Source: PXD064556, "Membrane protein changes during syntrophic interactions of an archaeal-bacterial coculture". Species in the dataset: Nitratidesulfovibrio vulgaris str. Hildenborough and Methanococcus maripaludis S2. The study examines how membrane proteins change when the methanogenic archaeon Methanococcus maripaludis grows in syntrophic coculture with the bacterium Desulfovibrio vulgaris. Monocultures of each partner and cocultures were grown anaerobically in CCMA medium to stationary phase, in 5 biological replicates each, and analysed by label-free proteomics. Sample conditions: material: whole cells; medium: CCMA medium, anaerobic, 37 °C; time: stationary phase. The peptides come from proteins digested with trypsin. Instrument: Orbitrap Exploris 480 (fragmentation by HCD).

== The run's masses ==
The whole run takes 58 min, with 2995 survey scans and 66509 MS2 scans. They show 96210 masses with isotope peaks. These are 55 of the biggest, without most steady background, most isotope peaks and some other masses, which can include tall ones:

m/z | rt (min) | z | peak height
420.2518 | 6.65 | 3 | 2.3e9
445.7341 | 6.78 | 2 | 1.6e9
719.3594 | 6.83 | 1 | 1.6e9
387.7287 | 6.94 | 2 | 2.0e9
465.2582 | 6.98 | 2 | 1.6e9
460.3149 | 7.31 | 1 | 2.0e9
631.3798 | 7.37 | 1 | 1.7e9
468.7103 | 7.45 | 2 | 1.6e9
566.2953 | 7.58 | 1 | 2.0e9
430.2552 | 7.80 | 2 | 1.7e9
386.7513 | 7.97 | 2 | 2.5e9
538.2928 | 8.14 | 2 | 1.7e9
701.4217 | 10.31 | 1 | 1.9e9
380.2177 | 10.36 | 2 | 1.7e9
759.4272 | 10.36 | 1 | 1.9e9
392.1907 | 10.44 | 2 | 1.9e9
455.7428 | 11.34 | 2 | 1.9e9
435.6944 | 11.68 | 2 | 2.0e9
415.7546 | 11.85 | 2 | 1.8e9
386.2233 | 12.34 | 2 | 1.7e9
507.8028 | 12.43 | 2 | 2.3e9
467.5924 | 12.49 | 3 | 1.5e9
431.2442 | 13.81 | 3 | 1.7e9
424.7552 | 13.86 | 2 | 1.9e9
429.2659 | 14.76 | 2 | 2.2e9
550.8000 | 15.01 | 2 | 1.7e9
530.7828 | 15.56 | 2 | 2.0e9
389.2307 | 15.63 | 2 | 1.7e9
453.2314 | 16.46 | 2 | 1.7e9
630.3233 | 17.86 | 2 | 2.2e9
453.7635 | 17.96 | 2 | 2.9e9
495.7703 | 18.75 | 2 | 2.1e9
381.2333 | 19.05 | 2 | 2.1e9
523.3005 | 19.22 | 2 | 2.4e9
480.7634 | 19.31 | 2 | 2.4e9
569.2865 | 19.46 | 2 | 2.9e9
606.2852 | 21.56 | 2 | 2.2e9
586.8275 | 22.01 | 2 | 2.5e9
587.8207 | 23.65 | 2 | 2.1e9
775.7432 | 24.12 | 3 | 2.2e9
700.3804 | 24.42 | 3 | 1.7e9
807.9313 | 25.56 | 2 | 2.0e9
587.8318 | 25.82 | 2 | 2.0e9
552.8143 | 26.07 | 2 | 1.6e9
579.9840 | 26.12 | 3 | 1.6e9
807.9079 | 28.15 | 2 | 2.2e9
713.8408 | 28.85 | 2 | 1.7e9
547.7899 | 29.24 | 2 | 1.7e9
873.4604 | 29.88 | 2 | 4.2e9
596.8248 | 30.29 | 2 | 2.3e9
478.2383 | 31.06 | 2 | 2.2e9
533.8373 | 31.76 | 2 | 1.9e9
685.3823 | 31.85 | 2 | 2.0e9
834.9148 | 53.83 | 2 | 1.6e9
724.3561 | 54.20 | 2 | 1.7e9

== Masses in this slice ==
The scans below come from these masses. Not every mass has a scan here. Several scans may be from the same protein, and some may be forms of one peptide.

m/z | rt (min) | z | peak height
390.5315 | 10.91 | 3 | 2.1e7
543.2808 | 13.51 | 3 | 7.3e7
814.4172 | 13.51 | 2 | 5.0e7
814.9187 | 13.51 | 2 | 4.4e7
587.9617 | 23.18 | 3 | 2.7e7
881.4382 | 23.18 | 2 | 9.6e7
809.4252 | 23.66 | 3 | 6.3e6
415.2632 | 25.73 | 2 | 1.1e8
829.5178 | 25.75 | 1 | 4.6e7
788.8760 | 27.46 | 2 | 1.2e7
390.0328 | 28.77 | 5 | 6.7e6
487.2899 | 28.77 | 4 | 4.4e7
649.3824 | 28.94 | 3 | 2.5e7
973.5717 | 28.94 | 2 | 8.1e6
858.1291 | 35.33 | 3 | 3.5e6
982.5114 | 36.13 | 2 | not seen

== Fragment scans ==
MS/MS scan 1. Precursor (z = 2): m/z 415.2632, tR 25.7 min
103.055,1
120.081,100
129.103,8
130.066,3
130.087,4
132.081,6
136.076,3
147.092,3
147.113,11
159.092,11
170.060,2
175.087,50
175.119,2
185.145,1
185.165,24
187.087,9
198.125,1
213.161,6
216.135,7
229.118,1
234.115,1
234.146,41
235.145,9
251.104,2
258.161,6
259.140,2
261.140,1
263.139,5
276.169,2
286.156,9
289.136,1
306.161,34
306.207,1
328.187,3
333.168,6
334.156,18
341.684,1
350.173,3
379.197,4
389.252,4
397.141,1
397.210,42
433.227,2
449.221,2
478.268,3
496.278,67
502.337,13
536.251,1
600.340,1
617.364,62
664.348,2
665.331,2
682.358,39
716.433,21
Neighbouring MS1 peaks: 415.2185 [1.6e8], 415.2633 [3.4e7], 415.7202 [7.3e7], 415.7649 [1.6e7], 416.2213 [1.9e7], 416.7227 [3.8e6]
Best hit: IVDLLTR
Reliability: firm
Source protein: Adenylosuccinate synthetase (purA, Q725K9, Nitratidesulfovibrio vulgaris)
Annotated peaks: y1 (175.12), a2 (185.17), b2 (213.16), y2-NH3 (259.14), y2 (276.17), b3 (328.19), y3 (389.25), y4 (502.34), y5-NH3 (600.34), y5 (617.36), y6 (716.43)

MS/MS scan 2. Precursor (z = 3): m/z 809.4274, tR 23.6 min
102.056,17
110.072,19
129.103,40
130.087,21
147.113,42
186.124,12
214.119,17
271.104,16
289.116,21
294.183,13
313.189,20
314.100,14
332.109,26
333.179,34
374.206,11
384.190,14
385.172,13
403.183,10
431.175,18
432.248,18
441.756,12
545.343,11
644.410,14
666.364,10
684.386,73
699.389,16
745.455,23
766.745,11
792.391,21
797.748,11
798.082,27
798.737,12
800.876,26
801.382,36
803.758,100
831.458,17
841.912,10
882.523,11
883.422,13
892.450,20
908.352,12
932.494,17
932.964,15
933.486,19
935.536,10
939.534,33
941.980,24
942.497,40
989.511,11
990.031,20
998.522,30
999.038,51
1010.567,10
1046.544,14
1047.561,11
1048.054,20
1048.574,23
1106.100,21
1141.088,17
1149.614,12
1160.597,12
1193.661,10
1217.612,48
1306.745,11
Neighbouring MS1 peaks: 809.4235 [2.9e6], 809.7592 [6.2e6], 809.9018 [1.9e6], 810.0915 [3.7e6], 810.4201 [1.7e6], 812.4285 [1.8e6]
Best hit: ESDVIVRFQGGNNAGHTVLVGEK
Reliability: firm
Source protein: Adenylosuccinate synthetase (purA, Q725K9, Nitratidesulfovibrio vulgaris)
Annotated peaks: a1 (102.06), imm(H) (110.07), y1-H2O (129.10), y1-NH3 (130.09), y1 (147.11), b3-H2O (314.10), b3 (332.11), y3 (333.18), a4 (403.18), b4 (431.18), y4 (432.25), y8^2 (441.76), y6 (644.41), y7 (745.46), precursor-NH3^3 (803.76), b17-NH3^2 (883.42), y17^2 (892.45), b18-NH3^2 (932.96), y18-NH3^2 (933.49), y9 (939.53), y18^2 (941.98), b19-NH3^2 (989.51), y19-NH3^2 (990.03), y19^2 (998.52), y10 (1010.57), b20^2 (1047.56), y20^2 (1048.05)
Apparently also in the isolation window: SGGSIGNNTFPGHVFK (2+), giving b4 (289.12), y2 (294.18), y6 (684.39), y7 (831.46), y9 (1046.54), y11 (1217.61)

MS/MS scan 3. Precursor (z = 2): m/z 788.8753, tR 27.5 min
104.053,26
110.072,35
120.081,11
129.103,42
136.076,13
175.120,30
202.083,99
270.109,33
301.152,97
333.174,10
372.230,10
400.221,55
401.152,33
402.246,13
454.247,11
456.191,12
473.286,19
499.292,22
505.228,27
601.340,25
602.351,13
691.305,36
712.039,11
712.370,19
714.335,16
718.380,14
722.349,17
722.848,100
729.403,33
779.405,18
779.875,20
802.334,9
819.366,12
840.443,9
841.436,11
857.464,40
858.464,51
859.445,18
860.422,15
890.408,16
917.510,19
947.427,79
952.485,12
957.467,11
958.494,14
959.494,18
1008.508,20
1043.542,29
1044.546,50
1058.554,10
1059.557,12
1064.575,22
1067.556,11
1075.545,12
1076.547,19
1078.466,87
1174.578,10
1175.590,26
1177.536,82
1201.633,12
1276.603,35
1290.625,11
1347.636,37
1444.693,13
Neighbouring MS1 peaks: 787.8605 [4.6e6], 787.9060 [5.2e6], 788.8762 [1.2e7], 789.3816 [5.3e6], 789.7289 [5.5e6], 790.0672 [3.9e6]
Best hit: SNVVVMGAQWGDEGK
Reliability: firm
Source protein: Adenylosuccinate synthetase (purA, Q725K9, Nitratidesulfovibrio vulgaris)
Annotated peaks: imm(M) (104.05), y1-H2O (129.10), b2 (202.08), b3 (301.15), b4 (400.22), b5 (499.29), y5 (505.23), y6 (691.31), precursor-H2O^2 (779.88), y7-NH3 (802.33), y7 (819.37), y8 (890.41), y9 (947.43), y10 (1078.47), y11 (1177.54), y12 (1276.60)

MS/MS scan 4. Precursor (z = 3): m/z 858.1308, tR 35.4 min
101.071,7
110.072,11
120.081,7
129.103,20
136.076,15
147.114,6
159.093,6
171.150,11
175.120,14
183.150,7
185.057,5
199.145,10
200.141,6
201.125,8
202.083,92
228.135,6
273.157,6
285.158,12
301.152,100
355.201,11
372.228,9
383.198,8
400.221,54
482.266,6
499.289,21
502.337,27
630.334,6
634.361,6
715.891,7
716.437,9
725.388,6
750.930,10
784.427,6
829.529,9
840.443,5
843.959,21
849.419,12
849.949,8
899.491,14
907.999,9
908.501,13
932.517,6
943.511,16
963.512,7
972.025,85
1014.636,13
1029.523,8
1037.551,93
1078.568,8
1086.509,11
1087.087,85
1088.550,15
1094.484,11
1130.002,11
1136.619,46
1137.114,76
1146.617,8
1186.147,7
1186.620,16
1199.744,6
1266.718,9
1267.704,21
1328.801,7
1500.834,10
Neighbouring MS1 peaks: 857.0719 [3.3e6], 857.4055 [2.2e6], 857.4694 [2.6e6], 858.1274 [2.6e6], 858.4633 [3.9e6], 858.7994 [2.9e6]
Relative to scan 3, this peptide measures about 995.63 Da heavier. Shared peaks include that scan's b2, b3, b4 and b5. Moved by the same mass: that scan's y5 to 1500.83 (y14 here).
Best hit: SNVVVMGAQWGDEGKGKIVDLLTR
Reliability: firm
Source protein: Adenylosuccinate synthetase (purA, Q725K9, Nitratidesulfovibrio vulgaris)
Annotated peaks: imm(Q) (101.07), imm(W) (159.09), internal VV-CO (171.15), y1 (175.12), b2-NH3 (185.06), internal VV (199.15), b2 (202.08), a3 (273.16), b3 (301.15), y3-NH3 (372.23), b4-NH3 (383.20), b4 (400.22), b5-NH3 (482.27), b5 (499.29), y4 (502.34), b6 (630.33), y6 (716.44), y14^2 (750.93), y7 (829.53), y15^2 (843.96), y16-NH3^2 (899.49), y16^2 (908.00), y16^2 iso1 (908.50), y17^2 (943.51), y18-NH3^2 (963.51), y18^2 (972.03), y9 (1014.64), y19^2 (1037.55), y20-NH3^2 (1078.57), y20^2 (1087.09), y21^2 (1136.62), y21^2 iso1 (1137.11), y22^2 (1186.15), y11 (1199.74), y12 (1328.80), y14 (1500.83)

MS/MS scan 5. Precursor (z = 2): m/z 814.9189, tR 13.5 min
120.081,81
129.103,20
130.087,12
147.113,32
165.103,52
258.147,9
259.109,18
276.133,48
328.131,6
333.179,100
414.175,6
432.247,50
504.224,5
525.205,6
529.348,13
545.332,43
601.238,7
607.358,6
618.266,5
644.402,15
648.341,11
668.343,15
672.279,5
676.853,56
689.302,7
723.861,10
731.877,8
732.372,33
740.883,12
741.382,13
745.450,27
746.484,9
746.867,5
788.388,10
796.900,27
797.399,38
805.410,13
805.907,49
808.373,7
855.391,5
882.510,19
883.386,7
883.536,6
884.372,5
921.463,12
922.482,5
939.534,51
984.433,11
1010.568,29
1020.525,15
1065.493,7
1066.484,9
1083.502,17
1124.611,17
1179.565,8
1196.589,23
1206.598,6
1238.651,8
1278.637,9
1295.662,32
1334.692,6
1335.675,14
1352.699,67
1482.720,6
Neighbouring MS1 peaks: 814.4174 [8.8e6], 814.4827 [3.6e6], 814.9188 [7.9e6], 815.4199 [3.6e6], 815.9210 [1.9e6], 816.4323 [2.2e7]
Best hit: FQGGNNAGHTVLVGEK as its M+1 isotope
Reliability: firm
Source protein: Adenylosuccinate synthetase (purA, Q725K9, Nitratidesulfovibrio vulgaris)
Annotated peaks: imm(F) (120.08), y1-H2O (129.10), y1-NH3 (130.09), y1 (147.11), y2-H2O (258.15), b2-NH3 (259.11), b2 (276.13), y3 (333.18), y4 (432.25), b5 (504.22), y5 (545.33), b6-NH3 (601.24), b6 (618.27), y6 (644.40), y14-NH3^2 (668.34), b7-NH3 (672.28), y14^2 (676.85), b7 (689.30), y15-H2O^2 (731.88), y15-NH3^2 (732.37), y15^2 (740.88), y15^2 iso1 (741.38), y7 (745.45), precursor-H2O^2 (805.41), precursor-NH3^2 (805.91), a9 (855.39), y8 (882.51), b9 (883.39), y9 (939.53), b10 (984.43), y10 (1010.57), b11-H2O (1065.49), b11-NH3 (1066.48), b11 (1083.50), y11 (1124.61), b12-NH3 (1179.57), b12 (1196.59), y12 (1238.65), b13-NH3 (1278.64), b13 (1295.66), y14-H2O (1334.69), y14-NH3 (1335.68), y14 (1352.70)

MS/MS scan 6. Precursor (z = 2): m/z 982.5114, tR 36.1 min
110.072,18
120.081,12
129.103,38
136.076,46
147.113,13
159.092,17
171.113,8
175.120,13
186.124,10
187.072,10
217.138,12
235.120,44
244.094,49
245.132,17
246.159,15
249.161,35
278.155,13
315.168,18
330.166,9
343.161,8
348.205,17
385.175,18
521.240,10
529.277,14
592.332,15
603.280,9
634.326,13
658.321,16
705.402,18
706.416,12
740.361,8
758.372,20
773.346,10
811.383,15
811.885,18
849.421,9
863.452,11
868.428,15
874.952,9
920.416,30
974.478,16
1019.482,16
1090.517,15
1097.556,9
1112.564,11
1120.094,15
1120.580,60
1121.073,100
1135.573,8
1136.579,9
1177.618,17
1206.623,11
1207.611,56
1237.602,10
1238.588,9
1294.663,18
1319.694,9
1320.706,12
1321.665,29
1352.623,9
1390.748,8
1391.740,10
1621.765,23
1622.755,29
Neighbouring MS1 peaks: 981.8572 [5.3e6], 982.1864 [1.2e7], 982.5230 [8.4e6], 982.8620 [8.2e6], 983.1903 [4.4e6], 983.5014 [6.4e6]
Best hit: no reliable match
Several fragments fit a peptide of similar m/z: DAGVPTADFAVFDEPADAR (2+), giving y1 (175.12), b2 (187.07), b3 (244.09), b4 (343.16), y5 (529.28), y7 (773.35), y8 (920.42), y9 (1019.48), y10 (1090.52)

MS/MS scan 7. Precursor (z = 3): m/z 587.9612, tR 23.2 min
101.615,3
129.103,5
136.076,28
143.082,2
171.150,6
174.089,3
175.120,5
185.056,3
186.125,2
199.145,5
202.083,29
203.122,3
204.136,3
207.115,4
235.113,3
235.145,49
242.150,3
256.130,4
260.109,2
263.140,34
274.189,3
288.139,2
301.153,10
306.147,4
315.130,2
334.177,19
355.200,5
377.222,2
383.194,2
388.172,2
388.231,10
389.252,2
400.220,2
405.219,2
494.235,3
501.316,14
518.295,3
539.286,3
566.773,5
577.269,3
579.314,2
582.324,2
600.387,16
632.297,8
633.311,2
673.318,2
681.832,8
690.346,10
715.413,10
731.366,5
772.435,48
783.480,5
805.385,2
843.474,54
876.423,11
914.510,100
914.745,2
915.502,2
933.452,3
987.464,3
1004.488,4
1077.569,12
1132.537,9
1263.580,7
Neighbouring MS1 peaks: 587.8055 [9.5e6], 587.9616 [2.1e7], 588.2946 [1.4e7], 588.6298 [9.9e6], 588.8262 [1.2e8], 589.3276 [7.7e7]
Compared with scan 3, the neutral mass is about 185.13 Da heavier. Recurring here: that scan's b2, b3 and b4. Shifted by that mass: that scan's y5 to 690.35 (y7 here), y6 to 876.42 (y8 here), y7 to 1004.49 (y9 here), y9 to 1132.54 (y11 here), y10 to 1263.58 (y12 here).
Best hit: SNVVVMGAQWGDEGKGK
Reliability: firm
Source protein: Adenylosuccinate synthetase (purA, Q725K9, Nitratidesulfovibrio vulgaris)
Annotated peaks: y1-H2O (129.10), a2 (174.09), b2-NH3 (185.06), y2-H2O (186.13), b2 (202.08), y2 (204.14), internal MGA (260.11), internal VMG (288.14), b3 (301.15), b4-NH3 (383.19), y4 (389.25), b4 (400.22), y9-NH3^2 (494.24), y5 (518.30), y11^2 (566.77), y12^2 (632.30), y7-NH3 (673.32), y13^2 (681.83), y7 (690.35), y14^2 (731.37), y8 (876.42), y9-NH3 (987.46), y9 (1004.49), y11 (1132.54), y12 (1263.58)
Apparently also in the isolation window: VYAAGDVIGGVR (2+), giving y1 (175.12), b2 (263.14), y2 (274.19), b3 (334.18), y4 (388.23), y5 (501.32), y6 (600.39), y7 (715.41), y8 (772.44), y9 (843.47), y10 (914.51), y11 (1077.57)

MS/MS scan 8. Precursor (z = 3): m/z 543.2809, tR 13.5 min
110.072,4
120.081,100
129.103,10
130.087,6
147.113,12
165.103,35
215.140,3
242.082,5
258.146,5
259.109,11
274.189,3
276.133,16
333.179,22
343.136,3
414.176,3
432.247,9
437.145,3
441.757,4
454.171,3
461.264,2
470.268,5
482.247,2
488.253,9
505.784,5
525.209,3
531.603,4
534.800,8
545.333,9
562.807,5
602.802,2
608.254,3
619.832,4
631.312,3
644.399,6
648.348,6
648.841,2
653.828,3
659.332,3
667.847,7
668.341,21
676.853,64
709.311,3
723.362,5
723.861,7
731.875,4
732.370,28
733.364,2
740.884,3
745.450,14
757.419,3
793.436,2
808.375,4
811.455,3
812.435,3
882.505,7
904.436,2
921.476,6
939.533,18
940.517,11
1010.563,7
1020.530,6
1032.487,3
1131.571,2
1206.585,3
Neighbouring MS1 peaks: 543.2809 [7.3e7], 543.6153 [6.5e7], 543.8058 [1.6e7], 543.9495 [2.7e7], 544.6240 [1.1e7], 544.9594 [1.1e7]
Compared with scan 2, this peptide measures about 798.44 Da lighter. Shared peaks include that scan's y1, y3, y4, y6, y7, y8^2, y9 and y10.
Best hit: FQGGNNAGHTVLVGEK
Reliability: firm
Source protein: Adenylosuccinate synthetase (purA, Q725K9, Nitratidesulfovibrio vulgaris)
Annotated peaks: imm(H) (110.07), imm(F) (120.08), y1-H2O (129.10), y1-NH3 (130.09), y1 (147.11), y2-H2O (258.15), b2-NH3 (259.11), b2 (276.13), y3 (333.18), internal GGNN (343.14), y4 (432.25), y8^2 (441.76), y9-H2O^2 (461.26), y9^2 (470.27), y10^2 (505.78), y5 (545.33), y11^2 (562.81), y12^2 (619.83), y6 (644.40), y13^2 (648.35), b14-H2O^2 (667.85), y14-NH3^2 (668.34), y14^2 (676.85), y15-H2O^2 (731.88), y15-NH3^2 (732.37), y15^2 (740.88), y7 (745.45), y8 (882.51), y9 (939.53), y10 (1010.56)

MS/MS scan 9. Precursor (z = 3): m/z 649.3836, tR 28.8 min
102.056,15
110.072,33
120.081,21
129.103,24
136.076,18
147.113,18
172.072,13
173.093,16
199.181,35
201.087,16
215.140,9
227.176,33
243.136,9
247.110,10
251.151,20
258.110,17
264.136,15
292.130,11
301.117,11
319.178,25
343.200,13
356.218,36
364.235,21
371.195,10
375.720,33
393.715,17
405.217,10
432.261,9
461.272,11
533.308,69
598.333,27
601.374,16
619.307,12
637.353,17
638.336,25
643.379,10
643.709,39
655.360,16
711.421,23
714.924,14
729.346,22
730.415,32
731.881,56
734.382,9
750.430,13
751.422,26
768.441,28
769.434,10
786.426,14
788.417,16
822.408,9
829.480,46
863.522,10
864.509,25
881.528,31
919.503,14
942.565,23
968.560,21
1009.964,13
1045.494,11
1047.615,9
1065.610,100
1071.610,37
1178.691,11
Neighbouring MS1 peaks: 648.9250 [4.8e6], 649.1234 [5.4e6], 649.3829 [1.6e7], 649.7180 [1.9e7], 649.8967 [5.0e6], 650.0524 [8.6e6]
Best hit: QYILHLIPSGILHEGKK
Reliability: firm
Source protein: Adenylosuccinate synthetase (purA, Q725K9, Nitratidesulfovibrio vulgaris)
Annotated peaks: imm(E) (102.06), imm(H) (110.07), y1-H2O (129.10), imm(Y) (136.08), y1 (147.11), internal LH (251.15), a2 (264.14), b2 (292.13), b5-H2O^2 (319.18), internal ILH (364.24), b6-H2O^2 (375.72), b3 (405.22), b7-H2O^2 (432.26), y4 (461.27), b9^2 (533.31), y5 (598.33), b5-H2O (637.35), b5-NH3 (638.34), precursor-H2O^3 (643.38), precursor-NH3^3 (643.71), b5 (655.36), y6 (711.42), y13^2 (714.92), b6-H2O (750.43), b6-NH3 (751.42), b6 (768.44), b7-H2O (863.52), b7-NH3 (864.51), b7 (881.53), y9 (968.56), b9-H2O (1047.62), b9 (1065.61), y11 (1178.69)
Apparently also in the isolation window: ILEIVEGQVVAK (2+), giving b2 (227.18), b3 (356.22), y7 (730.42), y8 (829.48), y9 (942.57), y10 (1071.61)

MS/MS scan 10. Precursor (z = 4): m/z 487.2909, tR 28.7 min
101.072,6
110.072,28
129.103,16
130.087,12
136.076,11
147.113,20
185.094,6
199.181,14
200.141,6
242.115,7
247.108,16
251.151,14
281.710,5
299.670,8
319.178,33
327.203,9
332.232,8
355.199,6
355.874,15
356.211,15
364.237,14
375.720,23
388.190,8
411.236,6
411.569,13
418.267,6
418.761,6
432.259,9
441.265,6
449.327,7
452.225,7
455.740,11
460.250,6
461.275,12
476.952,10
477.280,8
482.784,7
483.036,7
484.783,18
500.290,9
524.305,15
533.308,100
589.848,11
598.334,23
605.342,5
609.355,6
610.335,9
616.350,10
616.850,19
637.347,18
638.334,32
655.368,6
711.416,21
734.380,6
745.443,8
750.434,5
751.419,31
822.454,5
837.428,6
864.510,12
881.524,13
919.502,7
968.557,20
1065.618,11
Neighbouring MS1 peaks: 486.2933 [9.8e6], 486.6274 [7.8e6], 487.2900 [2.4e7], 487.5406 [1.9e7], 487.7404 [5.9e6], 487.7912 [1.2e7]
Same neutral mass as scan 9, at another charge and at about the same time. The peaks in common include that scan's b7, b9, b9^2, y1, y4, y5, y6 and y9.
Best hit: QYILHLIPSGILHEGKK
Reliability: firm
Source protein: Adenylosuccinate synthetase (purA, Q725K9, Nitratidesulfovibrio vulgaris)
Annotated peaks: a1 (101.07), imm(H) (110.07), y1-H2O (129.10), y1-NH3 (130.09), imm(Y) (136.08), y1 (147.11), internal PS (185.09), internal PSG (242.12), internal LH (251.15), y5^2 (299.67), b5-H2O^2 (319.18), y3 (332.23), internal IPSG (355.20), y10^3 (355.87), y6^2 (356.21), internal ILH (364.24), b6-H2O^2 (375.72), b3-NH3 (388.19), b7-H2O^2 (432.26), b7^2 (441.27), internal HEGK (452.23), y4 (461.28), y13^3 (476.95), precursor-H2O^4 (482.78), precursor-NH3^4 (483.04), y9^2 (484.78), b4-H2O (500.29), b9-H2O^2 (524.31), b9^2 (533.31), y11^2 (589.85), y5 (598.33), internal PSGILH (605.34), b11-H2O^2 (609.36), b5-H2O (637.35), b5-NH3 (638.33), b5 (655.37), y6 (711.42), b6-H2O (750.43), b6-NH3 (751.42), b7-NH3 (864.51), b7 (881.52), y9 (968.56), b9 (1065.62)

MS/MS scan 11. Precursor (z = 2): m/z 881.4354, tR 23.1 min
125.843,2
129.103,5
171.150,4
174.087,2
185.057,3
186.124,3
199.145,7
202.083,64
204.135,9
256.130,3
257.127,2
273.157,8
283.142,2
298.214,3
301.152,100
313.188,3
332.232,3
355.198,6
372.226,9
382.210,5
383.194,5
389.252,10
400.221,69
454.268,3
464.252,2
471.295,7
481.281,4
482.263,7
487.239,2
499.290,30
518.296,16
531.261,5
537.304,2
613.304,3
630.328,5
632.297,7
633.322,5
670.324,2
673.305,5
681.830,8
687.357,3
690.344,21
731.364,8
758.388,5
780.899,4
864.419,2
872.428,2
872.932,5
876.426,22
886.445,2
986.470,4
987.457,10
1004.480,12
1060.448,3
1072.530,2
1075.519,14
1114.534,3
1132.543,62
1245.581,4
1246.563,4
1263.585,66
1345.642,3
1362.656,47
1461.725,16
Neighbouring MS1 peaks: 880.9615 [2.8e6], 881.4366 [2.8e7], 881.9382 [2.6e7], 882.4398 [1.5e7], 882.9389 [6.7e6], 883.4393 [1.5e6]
Same neutral mass as scan 7, in a different charge state and at about the same time. Recurring here: that scan's y7, y8, y9, y11, y12, y12^2, y13^2 and y14^2.
Best hit: SNVVVMGAQWGDEGKGK
Reliability: firm
Source protein: Adenylosuccinate synthetase (purA, Q725K9, Nitratidesulfovibrio vulgaris)
Annotated peaks: y1-H2O (129.10), internal VV-CO (171.15), a2 (174.09), b2-NH3 (185.06), y2-H2O (186.12), internal VV (199.15), b2 (202.08), y2 (204.14), internal GAQ (257.13), a3 (273.16), b3-H2O (283.14), internal VVV (298.21), b3 (301.15), internal NVV (313.19), y3 (332.23), y4-NH3 (372.23), b4-H2O (382.21), b4-NH3 (383.19), y4 (389.25), b4 (400.22), a5 (471.30), b5-H2O (481.28), b5-NH3 (482.26), b5 (499.29), y5 (518.30), b6-NH3 (613.30), b6 (630.33), y12^2 (632.30), y6 (633.32), b7-NH3 (670.32), y13^2 (681.83), b7 (687.36), y7 (690.34), y14^2 (731.36), b8 (758.39), y15^2 (780.90), precursor-H2O^2 (872.43), precursor-H2O^2 iso1 (872.93), y8 (876.43), b9 (886.45), y9-H2O (986.47), y9-NH3 (987.46), y9 (1004.48), b10 (1072.53), y10 (1075.52), y11-H2O (1114.53), y11 (1132.54), y12-H2O (1245.58), y12-NH3 (1246.56), y12 (1263.59), y13 (1362.66), y14 (1461.73)

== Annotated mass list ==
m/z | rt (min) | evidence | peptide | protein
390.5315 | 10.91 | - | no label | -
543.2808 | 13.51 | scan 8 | FQGGNNAGHTVLVGEK | purA
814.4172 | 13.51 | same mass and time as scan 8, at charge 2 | FQGGNNAGHTVLVGEK | purA
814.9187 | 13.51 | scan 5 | FQGGNNAGHTVLVGEK as its M+1 isotope | purA
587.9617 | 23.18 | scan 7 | SNVVVMGAQWGDEGKGK | purA
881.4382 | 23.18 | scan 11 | SNVVVMGAQWGDEGKGK | purA
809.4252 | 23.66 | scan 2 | ESDVIVRFQGGNNAGHTVLVGEK | purA
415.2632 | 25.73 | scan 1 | IVDLLTR | purA
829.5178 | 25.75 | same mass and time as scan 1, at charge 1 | IVDLLTR | purA
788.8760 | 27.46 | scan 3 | SNVVVMGAQWGDEGK | purA
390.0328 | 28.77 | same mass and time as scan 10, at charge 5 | QYILHLIPSGILHEGKK | purA
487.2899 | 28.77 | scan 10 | QYILHLIPSGILHEGKK | purA
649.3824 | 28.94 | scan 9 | QYILHLIPSGILHEGKK | purA
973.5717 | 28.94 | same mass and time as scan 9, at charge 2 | QYILHLIPSGILHEGKK | purA
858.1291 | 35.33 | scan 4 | SNVVVMGAQWGDEGKGKIVDLLTR | purA
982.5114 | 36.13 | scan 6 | no label | -

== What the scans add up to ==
- Scans 1, 2, 3, 4, 5, 7, 8, 9, 10 and 11: 7 peptides of Adenylosuccinate synthetase (purA, Q725K9, Nitratidesulfovibrio vulgaris). These scans cover residues 2-65 of its 426 residues.